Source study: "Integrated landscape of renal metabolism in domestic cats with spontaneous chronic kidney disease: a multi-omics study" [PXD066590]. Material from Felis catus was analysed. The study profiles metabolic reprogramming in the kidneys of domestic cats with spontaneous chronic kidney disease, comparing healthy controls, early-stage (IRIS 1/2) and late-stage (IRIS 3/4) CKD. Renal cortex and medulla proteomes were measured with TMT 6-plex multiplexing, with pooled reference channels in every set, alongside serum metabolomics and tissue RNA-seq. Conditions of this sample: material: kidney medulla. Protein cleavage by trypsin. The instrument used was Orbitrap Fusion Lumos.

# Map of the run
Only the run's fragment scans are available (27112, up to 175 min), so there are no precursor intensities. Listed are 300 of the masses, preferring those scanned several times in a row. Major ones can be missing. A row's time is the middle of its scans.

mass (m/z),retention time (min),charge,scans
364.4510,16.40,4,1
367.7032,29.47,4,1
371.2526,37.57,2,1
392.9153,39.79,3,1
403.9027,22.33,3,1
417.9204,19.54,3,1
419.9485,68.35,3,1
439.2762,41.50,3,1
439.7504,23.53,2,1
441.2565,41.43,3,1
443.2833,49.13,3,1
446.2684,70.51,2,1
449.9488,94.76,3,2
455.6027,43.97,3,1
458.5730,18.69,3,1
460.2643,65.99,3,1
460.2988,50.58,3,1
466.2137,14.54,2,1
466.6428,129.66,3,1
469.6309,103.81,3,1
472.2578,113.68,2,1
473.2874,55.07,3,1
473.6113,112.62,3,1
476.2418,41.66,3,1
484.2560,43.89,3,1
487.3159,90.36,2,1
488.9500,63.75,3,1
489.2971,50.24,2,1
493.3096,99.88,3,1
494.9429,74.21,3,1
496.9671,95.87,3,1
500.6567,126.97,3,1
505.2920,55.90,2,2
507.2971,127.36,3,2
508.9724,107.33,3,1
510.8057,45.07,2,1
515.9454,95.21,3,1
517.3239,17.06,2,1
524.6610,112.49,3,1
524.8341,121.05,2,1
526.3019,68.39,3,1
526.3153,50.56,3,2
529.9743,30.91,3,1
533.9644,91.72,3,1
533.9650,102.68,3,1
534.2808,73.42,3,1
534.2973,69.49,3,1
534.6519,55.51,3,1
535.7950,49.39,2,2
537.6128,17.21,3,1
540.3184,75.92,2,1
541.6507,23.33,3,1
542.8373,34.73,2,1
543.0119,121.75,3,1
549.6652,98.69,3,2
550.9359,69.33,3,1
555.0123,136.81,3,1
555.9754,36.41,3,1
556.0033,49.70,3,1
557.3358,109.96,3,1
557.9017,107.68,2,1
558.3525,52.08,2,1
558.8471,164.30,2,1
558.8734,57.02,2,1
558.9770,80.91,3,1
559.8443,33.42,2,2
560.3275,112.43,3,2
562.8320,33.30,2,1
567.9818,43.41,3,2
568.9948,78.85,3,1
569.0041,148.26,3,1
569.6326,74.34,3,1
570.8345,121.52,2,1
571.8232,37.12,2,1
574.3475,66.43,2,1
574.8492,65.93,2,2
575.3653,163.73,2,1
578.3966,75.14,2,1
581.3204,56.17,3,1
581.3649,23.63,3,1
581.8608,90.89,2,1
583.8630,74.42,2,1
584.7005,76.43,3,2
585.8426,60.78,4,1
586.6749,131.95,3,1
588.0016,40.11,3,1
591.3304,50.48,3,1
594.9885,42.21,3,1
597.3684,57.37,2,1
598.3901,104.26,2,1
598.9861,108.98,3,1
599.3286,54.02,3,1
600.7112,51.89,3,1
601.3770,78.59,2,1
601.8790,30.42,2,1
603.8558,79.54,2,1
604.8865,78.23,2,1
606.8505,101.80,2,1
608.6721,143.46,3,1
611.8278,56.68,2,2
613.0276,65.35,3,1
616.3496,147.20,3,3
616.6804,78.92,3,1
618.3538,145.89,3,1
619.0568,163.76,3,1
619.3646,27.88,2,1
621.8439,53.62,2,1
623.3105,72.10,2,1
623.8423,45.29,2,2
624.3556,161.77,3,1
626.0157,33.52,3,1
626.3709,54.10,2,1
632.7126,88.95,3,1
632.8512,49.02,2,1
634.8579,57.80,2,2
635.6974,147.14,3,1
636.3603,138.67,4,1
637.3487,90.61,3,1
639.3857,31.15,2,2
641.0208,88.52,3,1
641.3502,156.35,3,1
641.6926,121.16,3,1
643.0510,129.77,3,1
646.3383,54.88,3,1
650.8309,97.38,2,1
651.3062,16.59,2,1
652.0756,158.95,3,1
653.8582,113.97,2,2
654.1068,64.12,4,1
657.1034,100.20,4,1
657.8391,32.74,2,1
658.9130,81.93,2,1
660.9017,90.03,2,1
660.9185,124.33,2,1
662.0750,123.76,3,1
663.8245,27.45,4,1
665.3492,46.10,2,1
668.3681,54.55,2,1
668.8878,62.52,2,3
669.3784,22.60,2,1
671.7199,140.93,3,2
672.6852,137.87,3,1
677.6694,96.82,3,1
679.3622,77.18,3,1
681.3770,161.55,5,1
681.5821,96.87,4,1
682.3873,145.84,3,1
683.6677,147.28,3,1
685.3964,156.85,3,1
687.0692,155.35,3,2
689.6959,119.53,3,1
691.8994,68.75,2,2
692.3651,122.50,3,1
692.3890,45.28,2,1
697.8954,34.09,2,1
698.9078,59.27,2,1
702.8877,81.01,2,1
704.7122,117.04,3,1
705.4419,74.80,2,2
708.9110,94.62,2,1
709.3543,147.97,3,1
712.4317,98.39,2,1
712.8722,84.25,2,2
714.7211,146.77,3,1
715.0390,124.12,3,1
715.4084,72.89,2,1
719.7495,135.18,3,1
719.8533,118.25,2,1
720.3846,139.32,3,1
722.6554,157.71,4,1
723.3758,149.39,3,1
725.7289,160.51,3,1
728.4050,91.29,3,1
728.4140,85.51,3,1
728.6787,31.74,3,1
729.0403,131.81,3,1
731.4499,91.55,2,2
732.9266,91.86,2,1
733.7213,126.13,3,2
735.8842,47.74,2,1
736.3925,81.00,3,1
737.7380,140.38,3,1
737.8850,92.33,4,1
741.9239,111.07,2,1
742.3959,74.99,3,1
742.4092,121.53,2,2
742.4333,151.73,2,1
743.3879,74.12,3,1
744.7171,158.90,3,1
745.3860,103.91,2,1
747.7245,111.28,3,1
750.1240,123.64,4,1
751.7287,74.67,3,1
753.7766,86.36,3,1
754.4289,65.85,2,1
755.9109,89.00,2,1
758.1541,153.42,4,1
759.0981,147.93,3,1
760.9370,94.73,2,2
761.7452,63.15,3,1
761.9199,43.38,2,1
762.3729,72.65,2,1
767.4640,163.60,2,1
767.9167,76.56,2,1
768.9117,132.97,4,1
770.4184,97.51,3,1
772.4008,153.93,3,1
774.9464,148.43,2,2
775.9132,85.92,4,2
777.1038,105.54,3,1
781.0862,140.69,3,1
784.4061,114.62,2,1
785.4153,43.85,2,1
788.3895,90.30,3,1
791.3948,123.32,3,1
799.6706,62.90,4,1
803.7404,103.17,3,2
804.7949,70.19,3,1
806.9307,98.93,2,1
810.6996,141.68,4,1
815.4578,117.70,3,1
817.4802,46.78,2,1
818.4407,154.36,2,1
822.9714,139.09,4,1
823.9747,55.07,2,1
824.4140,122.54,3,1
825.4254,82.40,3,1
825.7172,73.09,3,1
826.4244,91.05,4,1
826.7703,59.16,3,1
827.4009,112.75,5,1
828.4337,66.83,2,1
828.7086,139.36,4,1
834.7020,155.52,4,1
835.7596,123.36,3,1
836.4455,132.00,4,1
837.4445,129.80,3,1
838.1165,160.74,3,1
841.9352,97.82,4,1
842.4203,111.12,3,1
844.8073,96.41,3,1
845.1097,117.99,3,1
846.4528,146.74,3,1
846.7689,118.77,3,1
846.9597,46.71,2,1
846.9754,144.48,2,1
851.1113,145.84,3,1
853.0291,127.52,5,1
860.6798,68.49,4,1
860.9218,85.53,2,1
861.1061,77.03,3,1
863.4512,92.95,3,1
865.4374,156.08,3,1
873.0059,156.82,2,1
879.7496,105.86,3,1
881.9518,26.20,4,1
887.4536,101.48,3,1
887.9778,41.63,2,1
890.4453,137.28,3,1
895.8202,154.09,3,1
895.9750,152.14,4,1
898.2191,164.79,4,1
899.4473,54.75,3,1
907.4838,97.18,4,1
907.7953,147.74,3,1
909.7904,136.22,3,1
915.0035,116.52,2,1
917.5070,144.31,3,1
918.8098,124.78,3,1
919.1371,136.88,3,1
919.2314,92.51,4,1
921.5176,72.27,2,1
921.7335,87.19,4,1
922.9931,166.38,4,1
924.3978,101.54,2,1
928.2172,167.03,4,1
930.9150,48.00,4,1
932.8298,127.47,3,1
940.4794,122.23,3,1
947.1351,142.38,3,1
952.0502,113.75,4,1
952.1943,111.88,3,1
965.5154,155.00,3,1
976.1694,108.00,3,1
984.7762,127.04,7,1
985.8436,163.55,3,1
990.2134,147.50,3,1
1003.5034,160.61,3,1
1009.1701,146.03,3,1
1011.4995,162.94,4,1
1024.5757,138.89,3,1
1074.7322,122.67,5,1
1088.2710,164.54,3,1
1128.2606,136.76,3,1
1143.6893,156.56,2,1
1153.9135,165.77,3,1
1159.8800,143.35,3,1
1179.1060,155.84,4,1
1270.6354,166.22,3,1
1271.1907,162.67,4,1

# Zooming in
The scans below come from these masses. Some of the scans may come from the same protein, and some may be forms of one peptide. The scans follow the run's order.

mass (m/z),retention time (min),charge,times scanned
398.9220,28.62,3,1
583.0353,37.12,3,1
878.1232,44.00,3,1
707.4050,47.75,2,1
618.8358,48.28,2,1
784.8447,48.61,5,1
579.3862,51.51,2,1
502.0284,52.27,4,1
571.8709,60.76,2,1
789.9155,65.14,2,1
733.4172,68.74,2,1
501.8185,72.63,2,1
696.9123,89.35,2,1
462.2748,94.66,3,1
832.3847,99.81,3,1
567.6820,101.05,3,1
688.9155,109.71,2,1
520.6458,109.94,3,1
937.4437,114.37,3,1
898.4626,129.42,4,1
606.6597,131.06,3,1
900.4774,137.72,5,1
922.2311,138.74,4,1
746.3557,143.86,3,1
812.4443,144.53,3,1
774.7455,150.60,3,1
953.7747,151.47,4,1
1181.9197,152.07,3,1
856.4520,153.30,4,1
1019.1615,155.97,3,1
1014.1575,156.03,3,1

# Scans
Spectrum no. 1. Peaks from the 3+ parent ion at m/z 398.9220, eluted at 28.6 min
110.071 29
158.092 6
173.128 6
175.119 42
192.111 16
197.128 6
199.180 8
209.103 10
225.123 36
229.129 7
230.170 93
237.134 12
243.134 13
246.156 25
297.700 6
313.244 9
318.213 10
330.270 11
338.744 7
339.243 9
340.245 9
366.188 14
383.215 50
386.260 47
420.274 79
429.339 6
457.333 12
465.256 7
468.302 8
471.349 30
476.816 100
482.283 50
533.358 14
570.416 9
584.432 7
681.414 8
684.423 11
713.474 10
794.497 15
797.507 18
Assigned peaks: y1 +R at 175.119, y2 +A at 246.156, y3 +H at 383.215, y3^2 at 192.111, y4 +V at 482.283, y5^2 +K[TMT6plex] at 420.274, y6^2 +L at 476.816, y6^3 at 318.213, y7^2 +I at 533.358, b2 +[Acetyl]-SI at 243.134, b4 +LK[TMT6plex] at 713.474, y1-NH3 at 158.092, y2-NH3 at 229.129, y3-NH3 at 366.188, y4-NH3 at 465.256, y6-NH3^2 at 468.302, b2-H2O at 225.123, HA internal at 209.103, VH internal at 237.134, K[TMT6plex]V-CO internal at 429.339, K[TMT6plex]V internal at 457.333, LK[TMT6plex] internal at 471.349, LK[TMT6plex]V internal at 570.416, ILK[TMT6plex] internal at 584.432, imm. H at 110.071, whole tag at 230.170
Match: [Acetyl]-SILK[TMT6plex]VHAR [0.99]
Protein: phosphopyruvate hydratase (ENO1, A0ABI8AHC4)

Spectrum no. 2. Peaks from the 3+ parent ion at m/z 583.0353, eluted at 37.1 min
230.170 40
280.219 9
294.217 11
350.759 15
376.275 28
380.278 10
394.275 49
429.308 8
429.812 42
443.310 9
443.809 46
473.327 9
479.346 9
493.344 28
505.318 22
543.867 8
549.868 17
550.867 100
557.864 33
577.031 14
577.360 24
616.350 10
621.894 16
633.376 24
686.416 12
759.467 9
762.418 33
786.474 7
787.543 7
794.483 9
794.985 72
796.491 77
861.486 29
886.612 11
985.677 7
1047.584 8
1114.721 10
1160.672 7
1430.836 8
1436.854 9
Assigned peaks: y1 +K[TMT6plex] at 376.275, y2 +E at 505.318, y3 +Q at 633.376, y4 +E at 762.418, y5 +V at 861.486, y7 +SV at 1047.584, y8 +L at 1160.672, b1^2 +[TMT6plex]-K[TMT6plex] at 294.217, b2^2 +L at 350.759, b3 +S at 787.543, b3^2 at 394.275, b4 +V at 886.612, b4^2 at 443.809, b5 +V at 985.677, b5^2 at 493.344, b6 +E at 1114.721, b6^2 at 557.864, b7^2 +Q at 621.894, b8^2 +E at 686.416, y3-NH3 at 616.350, prec-H2O^3 at 577.031, prec-NH3^3 at 577.360, whole tag at 230.170
Match: [TMT6plex]-K[TMT6plex]LSVVEQEK[TMT6plex] [0.99]
Protein: phosphopyruvate hydratase (ENO1, A0ABI8AHC4)

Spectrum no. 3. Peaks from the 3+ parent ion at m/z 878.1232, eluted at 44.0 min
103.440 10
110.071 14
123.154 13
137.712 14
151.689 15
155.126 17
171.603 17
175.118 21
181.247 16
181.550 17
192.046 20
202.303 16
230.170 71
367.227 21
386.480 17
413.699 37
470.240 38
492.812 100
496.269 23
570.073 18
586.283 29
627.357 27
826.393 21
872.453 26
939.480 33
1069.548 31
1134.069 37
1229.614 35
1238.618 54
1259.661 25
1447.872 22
Assigned peaks: y1 +R at 175.118, y5 at 627.357, y6^2 +K[TMT6plex] at 492.812, y8 +C[Carbamidomethyl]D at 1259.661, b1 +[TMT6plex]-H at 367.227, b2 +E at 496.269, b5 +SEN at 826.393, b5^2 at 413.699, b6 +L at 939.480, b6^2 at 470.240, b17^2 at 1229.614, b8-H2O^2 at 586.283, prec-NH3^3 at 872.453, imm. H at 110.071, whole tag at 230.170
Match: [TMT6plex]-HESENLYSIAC[Carbamidomethyl]DK[TMT6plex]PQQVR [0.90]
Protein: VWFA domain-containing protein (COL6A2, A0ABI8AFK9)

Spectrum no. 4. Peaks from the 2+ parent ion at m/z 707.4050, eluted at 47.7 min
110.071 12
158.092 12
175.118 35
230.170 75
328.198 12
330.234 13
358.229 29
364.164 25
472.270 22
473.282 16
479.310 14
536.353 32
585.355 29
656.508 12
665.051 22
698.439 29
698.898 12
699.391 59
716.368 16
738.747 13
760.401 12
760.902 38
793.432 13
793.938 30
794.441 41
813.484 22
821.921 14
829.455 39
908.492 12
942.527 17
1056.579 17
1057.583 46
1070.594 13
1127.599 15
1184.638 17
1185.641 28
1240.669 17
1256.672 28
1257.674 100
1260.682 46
Assigned peaks: y1 +R at 175.118, y4 +QGL at 473.282, y6 +NE at 716.368, y7 +L at 829.455, y8 +L at 942.527, y9 +N at 1056.579, b1 +[TMT6plex]-Q at 358.229, b2 +N at 472.270, b3 +L at 585.355, b4 +L at 698.439, y1-NH3 at 158.092, y3-NH3 at 328.198, a1 at 330.234, whole tag at 230.170
Match: [TMT6plex]-QNLLNEQGLR [0.99]
Protein: VWFA domain-containing protein (COL6A2, A0ABI8AFK9)

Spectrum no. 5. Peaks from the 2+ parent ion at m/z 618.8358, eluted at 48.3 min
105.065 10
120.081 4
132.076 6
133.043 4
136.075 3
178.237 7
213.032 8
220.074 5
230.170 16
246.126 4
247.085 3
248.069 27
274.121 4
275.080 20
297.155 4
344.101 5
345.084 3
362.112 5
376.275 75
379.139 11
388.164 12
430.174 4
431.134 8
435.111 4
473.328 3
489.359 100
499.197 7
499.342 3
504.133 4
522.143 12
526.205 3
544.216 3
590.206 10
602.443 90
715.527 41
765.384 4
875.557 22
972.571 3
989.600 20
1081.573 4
Assigned peaks: y1 +K[TMT6plex] at 376.275, y2 +L at 489.359, y3 +L at 602.443, y4 +L at 715.527, y5 +C[Carbamidomethyl] at 875.557, y6 +N at 989.600, b2 +SC[Carbamidomethyl] at 248.069, b3 +N at 362.112, b4 +C[Carbamidomethyl] at 522.143, y6-NH3 at 972.571, b3-H2O at 344.101, b3-NH3 at 345.084, b4-H2O at 504.133, a2 at 220.074, C[Carbamidomethyl]L-CO internal at 246.126, C[Carbamidomethyl]N-CO internal at 247.085, C[Carbamidomethyl]L internal at 274.121, C[Carbamidomethyl]N internal at 275.080, NC[Carbamidomethyl]L internal at 388.164, C[Carbamidomethyl]NC[Carbamidomethyl] internal at 435.111, imm. C(cam) at 133.043, whole tag at 230.170
Match: SC[Carbamidomethyl]NC[Carbamidomethyl]LLLK[TMT6plex] [0.99]
Protein: phosphopyruvate hydratase (ENO1, A0ABI8AHC4)

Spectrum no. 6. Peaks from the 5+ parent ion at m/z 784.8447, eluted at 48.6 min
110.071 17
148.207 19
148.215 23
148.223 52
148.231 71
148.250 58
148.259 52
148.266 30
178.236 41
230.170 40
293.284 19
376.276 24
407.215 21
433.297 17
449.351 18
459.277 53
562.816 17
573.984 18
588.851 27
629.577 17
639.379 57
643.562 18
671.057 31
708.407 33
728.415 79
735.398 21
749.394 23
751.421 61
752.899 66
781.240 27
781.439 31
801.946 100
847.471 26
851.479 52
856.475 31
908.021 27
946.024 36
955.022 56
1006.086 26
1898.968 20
Assigned peaks: y1 +K[TMT6plex] at 376.276, y6^2 at 588.851, y7^2 +T at 639.379, y9^2 +SH at 751.421, y10^2 +T at 801.946, y11^2 +V at 851.479, y12^2 +I at 908.021, y14^2 +PV at 1006.086, y14^3 at 671.057, b3 +[TMT6plex]-SAA at 459.277, b10^2 at 728.415, b15^2 at 955.022, b15-H2O^2 at 946.024, prec-NH3^5 at 781.240, imm. H at 110.071, whole tag at 230.170, prec-NH3^5 13C at 781.439
Match: [TMT6plex]-SAAPQELN[Deamidated]GK[TMT6plex]PASPTPVIVTSHTANK[TMT6plex]EEK[TMT6plex] selected as M+1 [0.90]
Protein: Coatomer subunit beta' (COPB2, A0ABI7XSD1)

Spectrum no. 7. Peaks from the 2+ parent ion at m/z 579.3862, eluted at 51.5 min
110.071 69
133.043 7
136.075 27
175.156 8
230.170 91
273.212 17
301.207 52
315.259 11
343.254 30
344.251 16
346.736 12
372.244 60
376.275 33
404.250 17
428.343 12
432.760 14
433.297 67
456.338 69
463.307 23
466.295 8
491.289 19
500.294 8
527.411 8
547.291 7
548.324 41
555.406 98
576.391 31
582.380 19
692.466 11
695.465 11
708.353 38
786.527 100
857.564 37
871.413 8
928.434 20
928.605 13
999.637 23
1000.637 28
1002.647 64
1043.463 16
Assigned peaks: y1 +K[TMT6plex] at 376.275, y2 +S at 463.307, y3 +L at 576.391, y5 +PI at 786.527, y6 +A at 857.564, b1 +[TMT6plex]-A at 301.207, b2 +A at 372.244, b4 +PI at 582.380, b5 +L at 695.465, a1 at 273.212, a2 at 344.251, whole tag at 230.170
Match: [TMT6plex]-AAPILSK[TMT6plex] [0.98]
Protein: Ankyrin 3 (ANK3, A0ABI7YNX8)

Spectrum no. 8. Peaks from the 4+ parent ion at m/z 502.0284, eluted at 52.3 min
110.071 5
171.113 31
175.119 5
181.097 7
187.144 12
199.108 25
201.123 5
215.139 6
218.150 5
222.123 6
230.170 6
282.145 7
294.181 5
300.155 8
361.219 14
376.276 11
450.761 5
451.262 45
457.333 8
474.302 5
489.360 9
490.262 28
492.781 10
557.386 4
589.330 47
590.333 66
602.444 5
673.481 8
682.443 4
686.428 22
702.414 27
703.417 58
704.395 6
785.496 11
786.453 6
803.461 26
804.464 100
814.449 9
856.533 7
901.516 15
Assigned peaks: -
Match: no peptide assigned

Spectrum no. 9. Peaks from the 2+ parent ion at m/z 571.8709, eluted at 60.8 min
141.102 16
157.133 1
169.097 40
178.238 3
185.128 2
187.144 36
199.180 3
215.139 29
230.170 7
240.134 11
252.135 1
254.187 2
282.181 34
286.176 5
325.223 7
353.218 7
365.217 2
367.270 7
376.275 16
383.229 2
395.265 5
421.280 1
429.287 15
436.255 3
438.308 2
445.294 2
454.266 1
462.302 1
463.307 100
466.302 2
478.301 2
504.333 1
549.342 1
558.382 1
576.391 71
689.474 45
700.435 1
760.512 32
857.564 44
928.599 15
Assigned peaks: y1 +K[TMT6plex] at 376.275, y2 +S at 463.307, y3 +I at 576.391, y4 +L at 689.474, y5 +A at 760.512, y6 +P at 857.564, y6^2 at 429.287, y7 +A at 928.599, b2 +TI at 215.139, b3 +A at 286.176, b4 +P at 383.229, b5 +A at 454.266, y2-H2O at 445.294, y3-H2O at 558.382, b4-H2O at 365.217, b5-H2O at 436.255, b6-H2O at 549.342, a2 at 187.144, AP-CO internal at 141.102, IA-CO internal at 157.133, AP internal at 169.097, IA internal at 185.128, APA internal at 240.134, IAP internal at 282.181, IAPA internal at 353.218, PALI internal at 395.265, whole tag at 230.170
Match: TIAPALISK[TMT6plex] [0.99]
Protein: phosphopyruvate hydratase (ENO1, A0ABI8AHC4)

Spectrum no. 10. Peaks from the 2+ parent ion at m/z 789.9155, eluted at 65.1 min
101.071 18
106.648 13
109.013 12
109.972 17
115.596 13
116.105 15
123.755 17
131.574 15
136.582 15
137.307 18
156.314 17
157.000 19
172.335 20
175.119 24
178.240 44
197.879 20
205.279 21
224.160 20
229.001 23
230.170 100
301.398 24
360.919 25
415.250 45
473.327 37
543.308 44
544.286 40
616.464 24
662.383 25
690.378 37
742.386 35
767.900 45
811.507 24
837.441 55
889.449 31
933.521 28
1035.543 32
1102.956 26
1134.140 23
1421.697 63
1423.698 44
Assigned peaks: y1 +R at 175.119, y6 at 544.286, y8 +PT at 742.386, y9 +F at 889.449, b2 +[TMT6plex]-GQ at 415.250, b4 +AG at 543.308, b5 +F at 690.378, b6 +F at 837.441, b8 +PT at 1035.543, a5 at 662.383, imm. Q at 101.071, whole tag at 230.170
Match: [TMT6plex]-GQAGFFPTPGGASR [0.90]
Protein: Exocyst complex component 8 (EXOC8, A0ABI7XLJ6)

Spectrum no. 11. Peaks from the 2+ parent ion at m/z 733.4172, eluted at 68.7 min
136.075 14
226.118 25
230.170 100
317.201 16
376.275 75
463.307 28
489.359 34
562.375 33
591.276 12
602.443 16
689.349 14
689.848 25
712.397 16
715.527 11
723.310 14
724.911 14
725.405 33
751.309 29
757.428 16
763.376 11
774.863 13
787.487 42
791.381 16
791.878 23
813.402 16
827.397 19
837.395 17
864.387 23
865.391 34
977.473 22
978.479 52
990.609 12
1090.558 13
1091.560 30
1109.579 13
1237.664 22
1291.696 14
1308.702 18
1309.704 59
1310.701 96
Relative to scan 5, the neutral mass is about 229.16 Da heavier. The peaks in common include that scan's y1, y2, y3 and y4. Shifted by that mass: scan 5's b3 to 591.276, b4 to 751.309.
Assigned peaks: y1 +K[TMT6plex] at 376.275, y2 +L at 489.359, y3 +L at 602.443, y4 +L at 715.527, b1 +[TMT6plex]-S at 317.201, b3 +C[Carbamidomethyl]N at 591.276, b4 +C[Carbamidomethyl] at 751.309, b5 +L at 864.387, b6 +L at 977.473, b7 +L at 1090.558, a4 at 723.310, whole tag at 230.170
Match: [TMT6plex]-SC[Carbamidomethyl]NC[Carbamidomethyl]LLLK[TMT6plex] [0.99]
Protein: phosphopyruvate hydratase (ENO1, A0ABI8AHC4)

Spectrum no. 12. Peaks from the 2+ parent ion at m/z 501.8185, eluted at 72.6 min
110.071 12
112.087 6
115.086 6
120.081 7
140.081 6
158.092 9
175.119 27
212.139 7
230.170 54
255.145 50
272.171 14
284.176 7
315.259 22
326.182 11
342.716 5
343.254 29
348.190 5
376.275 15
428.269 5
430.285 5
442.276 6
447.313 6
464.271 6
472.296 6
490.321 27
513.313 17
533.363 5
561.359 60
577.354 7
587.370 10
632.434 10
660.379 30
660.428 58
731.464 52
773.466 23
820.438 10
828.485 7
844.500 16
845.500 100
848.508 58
Assigned peaks: y1 +R at 175.119, y2 +P at 272.171, y4 +VA at 442.276, y5 +A at 513.313, y6 +F at 660.379, b1 +[TMT6plex]-L at 343.254, b2 +F at 490.321, b3 +A at 561.359, b4 +V at 660.428, b5 +A at 731.464, y1-NH3 at 158.092, y2-NH3 at 255.145, y3-NH3 at 326.182, a1 at 315.259, a3 at 533.363, a4 at 632.434, imm. R-NH3 at 112.087, imm. F at 120.081, whole tag at 230.170
Match: [TMT6plex]-LFAVAPR [0.99]
Protein: VWFA domain-containing protein (COL6A2, A0ABI8AFK9)

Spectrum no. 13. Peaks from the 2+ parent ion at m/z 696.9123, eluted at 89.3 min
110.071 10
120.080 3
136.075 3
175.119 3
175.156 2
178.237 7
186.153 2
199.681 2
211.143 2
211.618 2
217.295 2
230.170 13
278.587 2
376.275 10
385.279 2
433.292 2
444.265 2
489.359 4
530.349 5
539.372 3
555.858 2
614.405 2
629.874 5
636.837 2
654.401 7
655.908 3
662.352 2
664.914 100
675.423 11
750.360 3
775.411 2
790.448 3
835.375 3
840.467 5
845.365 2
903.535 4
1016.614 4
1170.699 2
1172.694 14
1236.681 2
Assigned peaks: y1 +K[TMT6plex] at 376.275, y2 +I at 489.359, y4 +GE at 675.423, y5 +D at 790.448, y6 +L at 903.535, y7 +L at 1016.614, b3-CH4SO at 539.372, b4-CH4SO at 654.401, b6-CH4SO at 840.467, prec-CH4SO^2 at 664.914, whole tag at 230.170
Match: [TMT6plex]-M[Oxidation]LLDGEIK[TMT6plex] [0.90]
Protein: Saccharopine dehydrogenase (NAD(+), L-glutamate-forming) (AASS, A0ABI7W0N0)

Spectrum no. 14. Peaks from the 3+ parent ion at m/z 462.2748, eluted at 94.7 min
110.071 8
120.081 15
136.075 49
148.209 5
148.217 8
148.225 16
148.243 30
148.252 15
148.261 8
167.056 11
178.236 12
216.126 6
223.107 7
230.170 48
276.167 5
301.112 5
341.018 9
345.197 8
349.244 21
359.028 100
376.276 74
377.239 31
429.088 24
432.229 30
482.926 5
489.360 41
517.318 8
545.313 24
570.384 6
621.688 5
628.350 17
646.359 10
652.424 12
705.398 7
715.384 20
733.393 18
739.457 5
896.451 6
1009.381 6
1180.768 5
Assigned peaks: y1 +K[TMT6plex] at 376.276, y2 +L at 489.360, y3 +Y at 652.424, y4 +S at 739.457, b1 +[TMT6plex]-D at 345.197, b2 +S at 432.229, b3 +I at 545.313, b4 +T at 646.359, b5 +S at 733.393, b6 +Y at 896.451, b4-H2O at 628.350, b5-H2O at 715.384, a3 at 517.318, a5 at 705.398, imm. Y at 136.075, whole tag at 230.170
Match: [TMT6plex]-DSITSYLK[TMT6plex] [0.99]
Protein: Ankyrin 3 (ANK3, A0ABI7YNX8)

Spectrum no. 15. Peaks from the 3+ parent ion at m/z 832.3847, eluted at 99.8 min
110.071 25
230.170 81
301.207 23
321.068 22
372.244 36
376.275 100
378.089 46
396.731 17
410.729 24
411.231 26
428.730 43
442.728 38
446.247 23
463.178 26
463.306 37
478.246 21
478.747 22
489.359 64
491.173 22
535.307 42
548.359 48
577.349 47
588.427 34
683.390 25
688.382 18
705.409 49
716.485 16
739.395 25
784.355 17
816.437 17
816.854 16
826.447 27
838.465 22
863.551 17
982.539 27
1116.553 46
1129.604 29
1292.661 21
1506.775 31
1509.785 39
Assigned peaks: y1 +K[TMT6plex] at 376.275, y2 +S at 463.306, y3 +N at 577.349, y4 +Q at 705.409, b2 +C[Carbamidomethyl]C[Carbamidomethyl] at 321.068, b3 +G at 378.089, b4 +L at 491.173, y4-NH3 at 688.382, y5-NH3 at 816.437, a4 at 463.178, whole tag at 230.170
Match: C[Carbamidomethyl]C[Carbamidomethyl]GLVNGPADWGNNFQQNSK[TMT6plex] [0.90]
Protein: Tetraspanin (TSPAN8, A0ABI7WRJ1)

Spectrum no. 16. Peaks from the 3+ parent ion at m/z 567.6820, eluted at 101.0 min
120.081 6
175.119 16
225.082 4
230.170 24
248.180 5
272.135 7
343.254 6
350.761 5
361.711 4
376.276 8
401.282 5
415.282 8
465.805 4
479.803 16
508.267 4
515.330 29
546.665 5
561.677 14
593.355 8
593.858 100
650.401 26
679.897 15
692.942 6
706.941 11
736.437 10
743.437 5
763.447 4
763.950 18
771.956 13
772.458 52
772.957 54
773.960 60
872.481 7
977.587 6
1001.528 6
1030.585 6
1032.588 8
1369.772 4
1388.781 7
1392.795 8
Assigned peaks: y1 +R at 175.119, y4 +LLN at 515.330, y6 +ID at 743.437, y7 +E at 872.481, y8 +E at 1001.528, y9^2 +K[TMT6plex] at 679.897, b1 +[TMT6plex]-L at 343.254, b2^2 +K[TMT6plex] at 350.761, b3^2 +E at 415.282, b4^2 +E at 479.803, b6^2 +ID at 593.858, b7^2 +L at 650.401, b8^2 +L at 706.941, y2-NH3 at 272.135, prec-H2O^3 at 561.677, whole tag at 230.170
Match: [TMT6plex]-LK[TMT6plex]EEIDLLNR [0.99]
Protein: Pro-apoptotic WT1 regulator (PAWR, A0ABI7X3Y7)

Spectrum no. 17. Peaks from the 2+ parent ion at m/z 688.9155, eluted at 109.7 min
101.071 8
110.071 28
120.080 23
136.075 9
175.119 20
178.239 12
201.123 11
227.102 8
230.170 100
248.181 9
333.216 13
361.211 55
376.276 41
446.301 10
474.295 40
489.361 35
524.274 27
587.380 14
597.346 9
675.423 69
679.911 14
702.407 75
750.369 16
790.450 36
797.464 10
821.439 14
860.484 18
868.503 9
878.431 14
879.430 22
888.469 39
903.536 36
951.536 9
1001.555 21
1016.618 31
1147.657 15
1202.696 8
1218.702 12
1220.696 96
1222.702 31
Relative to scan 13, this peptide measures about 15.99 Da lighter. The peaks in common include scan 13's y1, y2, y4, y5, y6 and y7.
Assigned peaks: y1 +K[TMT6plex] at 376.276, y2 +I at 489.361, y4 +GE at 675.423, y5 +D at 790.450, y6 +L at 903.536, y7 +L at 1016.618, b1 +[TMT6plex]-M at 361.211, b2 +L at 474.295, b3 +L at 587.380, b4 +D at 702.407, b6 +GE at 888.469, b7 +I at 1001.555, a1 at 333.216, a2 at 446.301, prec-H2O^2 at 679.911, whole tag at 230.170
Match: [TMT6plex]-MLLDGEIK[TMT6plex] [0.99]
Protein: Saccharopine dehydrogenase (NAD(+), L-glutamate-forming) (AASS, A0ABI7W0N0)
Apparently also in the isolation window: [TMT6plex]-YMPEQVAM[Oxidation]ATVTALHR, charge 3, m/z 688.36; its peaks: y1 at 175.119, b2 at 524.274, y5 at 597.346, b4 at 750.369, y7 at 797.464, y8 at 868.503, b5 at 878.431

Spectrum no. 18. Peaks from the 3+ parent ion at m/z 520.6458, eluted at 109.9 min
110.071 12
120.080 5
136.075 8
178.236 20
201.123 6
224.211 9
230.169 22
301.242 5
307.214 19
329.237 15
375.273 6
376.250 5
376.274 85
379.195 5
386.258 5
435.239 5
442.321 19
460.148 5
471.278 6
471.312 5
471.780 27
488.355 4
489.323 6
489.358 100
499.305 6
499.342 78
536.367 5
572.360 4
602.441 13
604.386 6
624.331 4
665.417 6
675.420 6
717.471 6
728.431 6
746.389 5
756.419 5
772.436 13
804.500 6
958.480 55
Assigned peaks: y1 +K[TMT6plex] at 376.274, y2 +L at 489.358, y3 +I at 602.441, y4 +D at 717.471, y5 +S at 804.500, b1 +[TMT6plex]-V at 329.237, b2 +L at 442.321, b3 +G at 499.342, b5 +PC[Carbamidomethyl] at 756.419, b7 +SD at 958.480, a1 at 301.242, a5 at 728.431, PC[Carbamidomethyl]SD internal at 460.148, whole tag at 230.169
Match: [TMT6plex]-VLGPC[Carbamidomethyl]SDILK[TMT6plex] [0.99]
Protein: cAMP-dependent protein kinase type I-alpha regulatory subunit (PRKAR1A, A0ABI7X0D1)

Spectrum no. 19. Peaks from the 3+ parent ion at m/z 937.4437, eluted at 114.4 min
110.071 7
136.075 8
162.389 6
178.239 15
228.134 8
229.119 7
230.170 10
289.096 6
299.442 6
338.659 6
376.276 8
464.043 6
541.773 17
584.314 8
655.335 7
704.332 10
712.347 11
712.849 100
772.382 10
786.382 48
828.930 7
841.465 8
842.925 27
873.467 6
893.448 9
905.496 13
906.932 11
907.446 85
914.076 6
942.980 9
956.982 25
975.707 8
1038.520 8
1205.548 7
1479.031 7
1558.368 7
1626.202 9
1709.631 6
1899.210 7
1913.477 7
Assigned peaks: b7^2 at 541.773, b9^2 +LN at 655.335, b10^2 +D at 712.849, b11^2 +F at 786.382, b12^2 +L at 842.925, b13^2 +E at 907.446, b14^2 +V at 956.982, b15^2 +Y at 1038.520, y2-H2O at 228.134, y2-NH3 at 229.119, b10-NH3^2 at 704.332, C[Carbamidomethyl]Q internal at 289.096, imm. H at 110.071, imm. Y at 136.075, whole tag at 230.170
Match: [TMT6plex]-HREAC[Carbamidomethyl]AQLNDFLEVYGSQGC[Carbamidomethyl]QV [0.90]
Protein: C4a anaphylatoxin (A0ABI7YU38)

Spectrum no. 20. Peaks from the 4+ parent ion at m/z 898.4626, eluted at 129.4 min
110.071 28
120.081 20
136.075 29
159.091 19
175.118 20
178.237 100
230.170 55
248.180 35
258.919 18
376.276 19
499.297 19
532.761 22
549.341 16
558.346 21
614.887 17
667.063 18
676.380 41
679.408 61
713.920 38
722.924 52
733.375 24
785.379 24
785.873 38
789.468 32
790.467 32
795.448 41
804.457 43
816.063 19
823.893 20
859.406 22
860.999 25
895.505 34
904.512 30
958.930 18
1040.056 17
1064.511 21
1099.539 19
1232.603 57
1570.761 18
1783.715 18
Assigned peaks: y1 +R at 175.118, y4 +NPL at 499.297, y9 at 1064.511, y9^2 at 532.761, y11 +PA at 1232.603, y23^3 at 859.406, b7^2 at 558.346, b8^2 +I at 614.887, b9^2 +E at 679.408, b10^2 +S at 722.924, b11^2 +Y at 804.457, b12^2 +I at 860.999, b13^2 +S at 904.512, b7-H2O^2 at 549.341, b10-H2O^2 at 713.920, b11-H2O^2 at 795.448, b13-H2O^2 at 895.505, imm. H at 110.071, imm. Y at 136.075, whole tag at 230.170
Match: [TMT6plex]-AK[TMT6plex]EVGATIESYISYC[Carbamidomethyl]GGLPAPEHSDNPLR selected as M+1 [0.90]
Protein: Saccharopine dehydrogenase (NAD(+), L-glutamate-forming) (AASS, A0ABI7W0N0)

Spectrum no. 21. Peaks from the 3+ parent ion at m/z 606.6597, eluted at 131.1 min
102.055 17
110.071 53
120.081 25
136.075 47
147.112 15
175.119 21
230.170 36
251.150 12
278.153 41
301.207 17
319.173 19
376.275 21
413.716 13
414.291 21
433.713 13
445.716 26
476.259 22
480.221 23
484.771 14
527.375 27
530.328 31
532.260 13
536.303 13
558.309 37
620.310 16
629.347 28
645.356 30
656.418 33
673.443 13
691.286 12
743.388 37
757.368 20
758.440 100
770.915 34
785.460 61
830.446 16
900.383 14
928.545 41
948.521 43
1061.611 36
Assigned peaks: y1 +R at 175.119, y4 +EIL at 530.328, y5 +D at 645.356, y6 +L at 758.440, y8 +GL at 928.545, b1 +[TMT6plex]-A at 301.207, b3 +QE at 558.309, b4 +A at 629.347, b5 +N at 743.388, imm. E at 102.055, whole tag at 230.170
Match: [TMT6plex]-AQEANM[Oxidation]GLLDEILR [0.99]
Protein: Saccharopine dehydrogenase (NAD(+), L-glutamate-forming) (AASS, A0ABI7W0N0)

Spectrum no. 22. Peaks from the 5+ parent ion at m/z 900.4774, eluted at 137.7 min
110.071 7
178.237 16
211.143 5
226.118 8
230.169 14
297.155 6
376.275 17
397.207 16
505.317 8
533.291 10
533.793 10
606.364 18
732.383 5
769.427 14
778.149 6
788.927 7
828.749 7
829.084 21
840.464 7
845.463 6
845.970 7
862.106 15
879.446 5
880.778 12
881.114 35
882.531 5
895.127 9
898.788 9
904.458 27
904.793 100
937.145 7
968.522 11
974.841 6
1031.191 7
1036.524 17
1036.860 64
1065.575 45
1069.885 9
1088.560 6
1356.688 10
Assigned peaks: y1 +K[TMT6plex] at 376.275, y2 +E at 505.317, y3 +T at 606.364, y4 +Y at 769.427, y5 +A at 840.464, y7 +GA at 968.522, y8 +P at 1065.575, y8^2 at 533.291, b8^2 at 732.383, b9^2 +I at 788.927, b10^2 +I at 845.463, b14^2 at 1088.560, b17^3 +HGD at 829.084, b18^3 +V at 862.106, b19^3 +G at 881.114, b20^2 +A at 1356.688, b20^3 at 904.793, b21^3 +P at 937.145, b22^3 +I at 974.841, b24^3 +AD at 1036.860, b25^3 +V at 1069.885, LP internal at 211.143, GAP internal at 226.118, PGAA internal at 297.155, PIAD internal at 397.207, imm. H at 110.071, whole tag at 230.169, y8^2 13C at 533.793, b10^2 13C at 845.970
Match: [TMT6plex]-EDLPK[TMT6plex]DC[Carbamidomethyl]FIIYQ[Deamidated]GHHGDVGAPIADVILPGAAYTEK[TMT6plex] [0.85]
Protein: NADH-ubiquinone oxidoreductase 75 kDa subunit, mitochondrial (NDUFS1, A0ABI7ZB33)

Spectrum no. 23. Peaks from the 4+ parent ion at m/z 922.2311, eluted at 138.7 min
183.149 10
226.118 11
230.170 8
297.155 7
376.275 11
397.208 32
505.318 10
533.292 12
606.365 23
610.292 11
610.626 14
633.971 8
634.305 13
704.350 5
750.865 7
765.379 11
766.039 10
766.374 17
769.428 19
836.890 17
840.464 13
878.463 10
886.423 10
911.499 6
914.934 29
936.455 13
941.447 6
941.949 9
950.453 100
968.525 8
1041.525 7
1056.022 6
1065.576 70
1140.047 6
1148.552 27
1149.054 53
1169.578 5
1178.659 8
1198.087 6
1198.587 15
Relative to scan 22, this peptide measures about 812.46 Da lighter. The peaks in common include scan 22's y1, y2, y3, y4, y5, y7, y8 and y8^2. Shifted by that mass, divided by the ion's charge: scan 22's b19^3 to 610.292 (b14^3 here), b20^2 to 950.453 (b15^2 here), b20^3 to 633.971 (b15^3 here), b24^3 to 766.039 (b19^3 here).
Assigned peaks: y1 +K[TMT6plex] at 376.275, y2 +E at 505.318, y3 +T at 606.365, y4 +Y at 769.428, y5 +A at 840.464, y6 +A at 911.499, y7 +G at 968.525, y8 +P at 1065.576, y8^2 at 533.292, y9 +L at 1178.659, b4 at 765.379, b5 +I at 878.463, b6 +Y at 1041.525, b7 +Q at 1169.578, b10^2 +GHH at 750.865, b12^2 +GD at 836.890, b13^2 +V at 886.423, b14^2 +G at 914.934, b14^3 at 610.292, b15^2 +A at 950.453, b15^3 at 633.971, b19^2 at 1148.552, b19^3 at 766.039, b20^2 +V at 1198.087, b15-H2O^2 at 941.447, b19-NH3^2 at 1140.047, GAP internal at 226.118, PGAA internal at 297.155, PIAD internal at 397.208, whole tag at 230.170, b14^3 13C at 610.626, b15^3 13C at 634.305, b19^3 13C at 766.374, b15-H2O^2 13C at 941.949, b19^2 13C at 1149.054, b20^2 13C at 1198.587
Match: [TMT6plex]-DC[Carbamidomethyl]FIIYQGHHGDVGAPIADVILPGAAYTEK[TMT6plex] [0.99]
Protein: NADH-ubiquinone oxidoreductase 75 kDa subunit, mitochondrial (NDUFS1, A0ABI7ZB33)

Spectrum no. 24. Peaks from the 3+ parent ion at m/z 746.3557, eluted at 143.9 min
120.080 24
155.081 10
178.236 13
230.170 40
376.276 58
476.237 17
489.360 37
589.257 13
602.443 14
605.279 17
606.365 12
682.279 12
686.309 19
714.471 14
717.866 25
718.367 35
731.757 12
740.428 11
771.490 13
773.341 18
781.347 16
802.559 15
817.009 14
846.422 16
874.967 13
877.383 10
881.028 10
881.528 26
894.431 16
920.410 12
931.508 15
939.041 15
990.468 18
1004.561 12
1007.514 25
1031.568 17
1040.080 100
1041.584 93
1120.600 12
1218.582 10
Assigned peaks: y5 at 589.257, y6 +P at 686.309, y7 +S at 773.341, y8 +F at 920.410, b8 at 877.383, b9 +L at 990.468, b11 +VE at 1218.582, imm. F at 120.080
Match: YGGLHFSDLVEVFSPPDSDR [0.90]
Protein: VWFA domain-containing protein (COL6A2, A0ABI8AFK9)

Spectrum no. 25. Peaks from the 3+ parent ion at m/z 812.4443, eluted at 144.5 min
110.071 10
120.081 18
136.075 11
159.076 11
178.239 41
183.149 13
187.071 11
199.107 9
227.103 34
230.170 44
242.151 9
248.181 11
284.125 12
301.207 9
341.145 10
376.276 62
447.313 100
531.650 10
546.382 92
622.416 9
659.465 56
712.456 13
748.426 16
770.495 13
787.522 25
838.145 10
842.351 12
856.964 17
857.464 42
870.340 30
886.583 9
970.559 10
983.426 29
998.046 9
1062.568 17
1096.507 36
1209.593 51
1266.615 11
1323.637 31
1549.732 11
Assigned peaks: y1 +K[TMT6plex] at 376.276, y2 +A at 447.313, y3 +V at 546.382, y4 +L at 659.465, y5 +Q at 787.522, b2 +DA at 187.071, b8 at 870.340, b9 +L at 983.426, b10 +L at 1096.507, b11 +L at 1209.593, b12 +G at 1266.615, b13 +G at 1323.637, b15 +PE at 1549.732, y5-NH3 at 770.495, a2 at 159.076, a8 at 842.351, PE-CO internal at 199.107, PE internal at 227.103, QL internal at 242.151, GPE internal at 284.125, GGPE internal at 341.145, imm. H at 110.071, whole tag at 230.170
Match: DAESC[Carbamidomethyl]GLHLLLGGPEVQLVAK[TMT6plex] [0.99]
Protein: C4a anaphylatoxin (A0ABI7YU38)

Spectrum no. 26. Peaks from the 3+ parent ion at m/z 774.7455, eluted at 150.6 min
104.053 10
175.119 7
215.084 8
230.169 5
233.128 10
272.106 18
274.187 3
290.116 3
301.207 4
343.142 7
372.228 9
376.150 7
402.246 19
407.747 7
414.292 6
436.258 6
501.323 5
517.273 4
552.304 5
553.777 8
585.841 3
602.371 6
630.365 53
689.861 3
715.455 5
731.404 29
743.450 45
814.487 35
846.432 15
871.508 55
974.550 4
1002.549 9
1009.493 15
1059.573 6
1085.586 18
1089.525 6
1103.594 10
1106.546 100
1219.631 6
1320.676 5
Assigned peaks: y1 +R at 175.119, y2 +V at 274.187, y3 +Q at 402.246, y4 +D at 517.273, y6 +TL at 731.404, y7 +D at 846.432, y8 +Y at 1009.493, y9 +P at 1106.546, y9^2 at 553.777, y10 +L at 1219.631, y11 +T at 1320.676, b1 +[TMT6plex]-A at 301.207, b2 +L at 414.292, b3 +S at 501.323, b4 +E at 630.365, b5 +I at 743.450, b6 +A at 814.487, b7 +G at 871.508, b8 +M at 1002.549, b9 +T at 1103.594, y9-NH3 at 1089.525, b9-H2O at 1085.586, a4 at 602.371, a5 at 715.455, a8 at 974.550, GMT-H2O internal at 272.106, GMT internal at 290.116, PYD internal at 376.150, imm. M at 104.053, whole tag at 230.169
Match: [TMT6plex]-ALSEIAGMTLPYDTLDQVR [0.95]
Protein: NADH-ubiquinone oxidoreductase 75 kDa subunit, mitochondrial (NDUFS1, A0ABI7ZB33)

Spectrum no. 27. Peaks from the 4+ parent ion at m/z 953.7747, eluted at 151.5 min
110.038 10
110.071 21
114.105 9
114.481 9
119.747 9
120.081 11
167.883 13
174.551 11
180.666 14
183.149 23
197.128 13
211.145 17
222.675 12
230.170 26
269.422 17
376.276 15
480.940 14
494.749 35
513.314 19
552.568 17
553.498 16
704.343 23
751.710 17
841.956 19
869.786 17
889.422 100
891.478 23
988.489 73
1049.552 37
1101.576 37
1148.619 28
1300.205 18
Assigned peaks: y5 at 513.314, y9 at 891.478, y11 +SA at 1049.552, y12 +V at 1148.619, b5 at 704.343, b7 +GQ at 889.422, b8 +V at 988.489, b9 +I at 1101.576, IP-CO internal at 183.149, IP internal at 211.145, imm. H at 110.071, whole tag at 230.170
Match: [TMT6plex]-NTDGSGQVIIPIATSPTISEVQLLVSAGSPHPAIGR [0.60]
Protein: C4a anaphylatoxin (A0ABI7YU38), if the peptide is right

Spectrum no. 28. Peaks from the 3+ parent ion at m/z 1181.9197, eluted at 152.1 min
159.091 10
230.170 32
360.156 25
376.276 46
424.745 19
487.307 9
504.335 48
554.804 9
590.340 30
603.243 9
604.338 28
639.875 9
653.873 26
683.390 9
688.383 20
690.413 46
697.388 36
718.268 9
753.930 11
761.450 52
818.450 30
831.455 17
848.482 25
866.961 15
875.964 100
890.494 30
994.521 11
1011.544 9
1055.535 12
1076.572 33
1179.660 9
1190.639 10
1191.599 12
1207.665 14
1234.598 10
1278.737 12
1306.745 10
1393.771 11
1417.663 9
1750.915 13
Assigned peaks: y1 +K[TMT6plex] at 376.276, y2 +Q at 504.335, y3 +W at 690.413, y4 +A at 761.450, y5 +E at 890.494, y6 +W at 1076.572, y7 +D at 1191.599, b5 at 848.482, b5^2 at 424.745, b6 +Y at 1011.544, b7^2 +P at 554.804, b8 +V at 1207.665, b8^2 at 604.338, b9 +V at 1306.745, b9^2 at 653.873, b10 +S at 1393.771, b10^2 at 697.388, b11^2 +I at 753.930, b12^2 +E at 818.450, b13 +D at 1750.915, b13^2 at 875.964, b16^2 +PFD at 1055.535, b19^2 +QDD at 1234.598, y2-NH3 at 487.307, y9-NH3 at 1417.663, b5-NH3 at 831.455, b6-NH3 at 994.521, b8-NH3 at 1190.639, b10-H2O^2 at 688.383, b13-H2O^2 at 866.961, a9 at 1278.737, DPF internal at 360.156, PFDQD internal at 603.243, PFDQDD internal at 718.268, imm. W at 159.091, whole tag at 230.170
Match: [TMT6plex]-SFIRDYPVVSIEDPFDQDDWEAWQK[TMT6plex] [0.99]
Protein: phosphopyruvate hydratase (ENO1, A0ABI8AHC4)

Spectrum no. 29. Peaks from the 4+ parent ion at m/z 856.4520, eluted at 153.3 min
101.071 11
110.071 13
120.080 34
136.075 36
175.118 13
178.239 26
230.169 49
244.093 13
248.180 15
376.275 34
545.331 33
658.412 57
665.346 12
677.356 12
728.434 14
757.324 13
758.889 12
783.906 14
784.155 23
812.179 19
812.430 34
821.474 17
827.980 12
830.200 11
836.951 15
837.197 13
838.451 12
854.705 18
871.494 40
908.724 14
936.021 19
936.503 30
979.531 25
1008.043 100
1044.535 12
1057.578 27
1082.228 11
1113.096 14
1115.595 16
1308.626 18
Assigned peaks: y1 +R at 175.118, y13^2 at 728.434, y15^2 +AQ at 827.980, y16^2 +S at 871.494, y17^2 +E at 936.021, y18^2 +S at 979.531, y19^2 +G at 1008.043, y20^2 +V at 1057.578, b3 +[TMT6plex]-MIA at 545.331, b4 +L at 658.412, b5 +Y at 821.474, b6 +D at 936.503, b9 +NEE at 1308.626, y21-H2O^2 at 1113.096, NE internal at 244.093, imm. Q at 101.071, imm. Y at 136.075, whole tag at 230.169
Match: [TMT6plex]-MIALYDNEEVGSESAQGAQSLLTELVLRR selected as M+1 [0.90]
Protein: Aspartyl aminopeptidase (DNPEP, A0ABI7XXC0)

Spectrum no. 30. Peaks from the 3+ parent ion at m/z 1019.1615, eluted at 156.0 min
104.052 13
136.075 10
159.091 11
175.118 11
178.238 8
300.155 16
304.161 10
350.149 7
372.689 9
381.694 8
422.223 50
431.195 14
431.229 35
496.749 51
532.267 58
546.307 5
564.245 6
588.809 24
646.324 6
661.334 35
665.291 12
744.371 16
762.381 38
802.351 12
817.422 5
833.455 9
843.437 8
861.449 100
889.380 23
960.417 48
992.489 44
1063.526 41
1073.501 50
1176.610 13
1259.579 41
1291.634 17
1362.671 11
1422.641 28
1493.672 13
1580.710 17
Assigned peaks: y1 +R at 175.118, y2 +E at 304.161, y4 +ME at 564.245, y5 +T at 665.291, y6 +H at 802.351, y7 +S at 889.380, y8 +A at 960.417, y9 +I at 1073.501, y10 +W at 1259.579, y11 +Y at 1422.641, y12 +A at 1493.672, y13 +S at 1580.710, b3 +[TMT6plex]-STQ at 546.307, b4 +D at 661.334, b5 +T at 762.381, b6 +V at 861.449, b7 +M at 992.489, b8 +A at 1063.526, b9 +L at 1176.610, b10 +D at 1291.634, b11 +A at 1362.671, b5-H2O at 744.371, b6-H2O at 843.437, a6 at 833.455, ALD internal at 300.155, YW internal at 350.149, MALD internal at 431.195, imm. M at 104.052, imm. Y at 136.075, imm. W at 159.091
Match: [TMT6plex]-STQDTVMALDALSAYWIASHTMEER [0.99]
Protein: C4a anaphylatoxin (A0ABI7YU38)

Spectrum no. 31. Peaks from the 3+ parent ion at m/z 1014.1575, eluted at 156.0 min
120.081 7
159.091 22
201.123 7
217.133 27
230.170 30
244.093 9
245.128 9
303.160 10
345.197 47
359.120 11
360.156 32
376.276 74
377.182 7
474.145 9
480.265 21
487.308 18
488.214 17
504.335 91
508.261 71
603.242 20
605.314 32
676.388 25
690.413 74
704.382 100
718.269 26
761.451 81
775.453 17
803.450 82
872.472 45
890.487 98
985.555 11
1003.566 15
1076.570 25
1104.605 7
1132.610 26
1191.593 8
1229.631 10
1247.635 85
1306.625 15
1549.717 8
Relative to scan 28, this peptide measures about 503.29 Da lighter. Recurring here: scan 28's y1, y2, y3, y4, y6 and y7. Shifted by that mass: that scan's b5 to 345.197 (b1 here), b6 to 508.261 (b2 here), b8 to 704.382 (b4 here), b9 to 803.450 (b5 here), b10 to 890.487 (b6 here).
Assigned peaks: y1 +K[TMT6plex] at 376.276, y2 +Q at 504.335, y3 +W at 690.413, y4 +A at 761.451, y6 +WE at 1076.570, y7 +D at 1191.593, y8 +D at 1306.625, y10 +DQ at 1549.717, b1 +[TMT6plex]-D at 345.197, b2 +Y at 508.261, b3 +P at 605.314, b4 +V at 704.382, b5 +V at 803.450, b6 +S at 890.487, b7 +I at 1003.566, b8 +E at 1132.610, b9 +D at 1247.635, y2-NH3 at 487.308, b6-H2O at 872.472, b7-H2O at 985.555, b9-H2O at 1229.631, a2 at 480.265, a4 at 676.388, a5 at 775.453, SI internal at 201.123, PF-CO internal at 217.133, DQ internal at 244.093, PF internal at 245.128, DQD internal at 359.120, DPF internal at 360.156, DQDD internal at 474.145, PFDQ internal at 488.214, PFDQD internal at 603.242, PFDQDD internal at 718.269, imm. F at 120.081, imm. W at 159.091, whole tag at 230.170
Match: [TMT6plex]-DYPVVSIEDPFDQDDWEAWQK[TMT6plex] [0.98]
Protein: phosphopyruvate hydratase (ENO1, A0ABI8AHC4)

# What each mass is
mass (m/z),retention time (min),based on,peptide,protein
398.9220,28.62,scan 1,[Acetyl]-SILK[TMT6plex]VHAR,ENO1
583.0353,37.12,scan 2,[TMT6plex]-K[TMT6plex]LSVVEQEK[TMT6plex],ENO1
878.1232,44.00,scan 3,[TMT6plex]-HESENLYSIAC[Carbamidomethyl]DK[TMT6plex]PQQVR,COL6A2
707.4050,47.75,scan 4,[TMT6plex]-QNLLNEQGLR,COL6A2
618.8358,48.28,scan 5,SC[Carbamidomethyl]NC[Carbamidomethyl]LLLK[TMT6plex],ENO1
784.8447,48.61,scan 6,[TMT6plex]-SAAPQELN[Deamidated]GK[TMT6plex]PASPTPVIVTSHTANK[TMT6plex]EEK[TMT6plex] selected as M+1,COPB2
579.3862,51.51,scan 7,[TMT6plex]-AAPILSK[TMT6plex],ANK3
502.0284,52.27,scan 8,unknown,-
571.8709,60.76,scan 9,TIAPALISK[TMT6plex],ENO1
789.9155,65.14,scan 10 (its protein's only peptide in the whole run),[TMT6plex]-GQAGFFPTPGGASR,EXOC8 (rests on one peptide)
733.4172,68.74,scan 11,[TMT6plex]-SC[Carbamidomethyl]NC[Carbamidomethyl]LLLK[TMT6plex],ENO1
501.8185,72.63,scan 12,[TMT6plex]-LFAVAPR,COL6A2
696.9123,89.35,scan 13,[TMT6plex]-M[Oxidation]LLDGEIK[TMT6plex],AASS
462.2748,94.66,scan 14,[TMT6plex]-DSITSYLK[TMT6plex],ANK3
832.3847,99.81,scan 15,C[Carbamidomethyl]C[Carbamidomethyl]GLVNGPADWGNNFQQNSK[TMT6plex],TSPAN8
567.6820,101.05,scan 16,[TMT6plex]-LK[TMT6plex]EEIDLLNR,PAWR
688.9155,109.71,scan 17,[TMT6plex]-MLLDGEIK[TMT6plex],AASS
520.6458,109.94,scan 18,[TMT6plex]-VLGPC[Carbamidomethyl]SDILK[TMT6plex],PRKAR1A
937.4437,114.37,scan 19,[TMT6plex]-HREAC[Carbamidomethyl]AQLNDFLEVYGSQGC[Carbamidomethyl]QV,C4a anaphylatoxin (A0ABI7YU38)
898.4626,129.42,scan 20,[TMT6plex]-AK[TMT6plex]EVGATIESYISYC[Carbamidomethyl]GGLPAPEHSDNPLR selected as M+1,AASS
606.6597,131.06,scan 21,[TMT6plex]-AQEANM[Oxidation]GLLDEILR,AASS
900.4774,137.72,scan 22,[TMT6plex]-EDLPK[TMT6plex]DC[Carbamidomethyl]FIIYQ[Deamidated]GHHGDVGAPIADVILPGAAYTEK[TMT6plex],NDUFS1
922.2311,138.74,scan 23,[TMT6plex]-DC[Carbamidomethyl]FIIYQGHHGDVGAPIADVILPGAAYTEK[TMT6plex],NDUFS1
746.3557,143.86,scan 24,YGGLHFSDLVEVFSPPDSDR,COL6A2
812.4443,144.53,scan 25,DAESC[Carbamidomethyl]GLHLLLGGPEVQLVAK[TMT6plex],C4a anaphylatoxin (A0ABI7YU38)
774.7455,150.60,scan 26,[TMT6plex]-ALSEIAGMTLPYDTLDQVR,NDUFS1
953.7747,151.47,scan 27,[TMT6plex]-NTDGSGQVIIPIATSPTISEVQLLVSAGSPHPAIGR (uncertain),"C4a anaphylatoxin (A0ABI7YU38), if the peptide is right"
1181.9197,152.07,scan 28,[TMT6plex]-SFIRDYPVVSIEDPFDQDDWEAWQK[TMT6plex],ENO1
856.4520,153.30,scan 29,[TMT6plex]-MIALYDNEEVGSESAQGAQSLLTELVLRR selected as M+1,DNPEP
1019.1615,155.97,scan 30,[TMT6plex]-STQDTVMALDALSAYWIASHTMEER,C4a anaphylatoxin (A0ABI7YU38)
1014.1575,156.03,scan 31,[TMT6plex]-DYPVVSIEDPFDQDDWEAWQK[TMT6plex],ENO1

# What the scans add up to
- Scans 1, 2, 5, 9, 11, 28 and 31: 6 peptides of phosphopyruvate hydratase (ENO1, A0ABI8AHC4). These scans cover residues 2-9, 72-89, 282-306 and 336-343 of its 438 residues.
- Scans 3, 4, 12 and 24: 4 peptides of VWFA domain-containing protein (COL6A2, A0ABI8AFK9). These scans cover residues 100-119, 191-207 and 771-788 of its 1010 residues.
- Scans 7 and 14: 2 peptides of Ankyrin 3 (ANK3, A0ABI7YNX8). These scans cover residues 307-313 and 1706-1713 of its 1849 residues.
- Scans 13, 17, 20 and 21: 3 peptides of Saccharopine dehydrogenase (NAD(+), L-glutamate-forming) (AASS, A0ABI7W0N0). These scans cover residues 188-201, 692-720 and 957-964 of its 999 residues.
- Scans 19, 25 and 30: 3 peptides of C4a anaphylatoxin (A0ABI7YU38). These scans cover residues 198-218, 1405-1429 and 1827-1848 of its 1848 residues. Scan 27 may belong here too.
- Scans 22, 23 and 26: 3 peptides of NADH-ubiquinone oxidoreductase 75 kDa subunit, mitochondrial (NDUFS1, A0ABI7ZB33). These scans cover residues 522-556 and 589-607 of its 691 residues.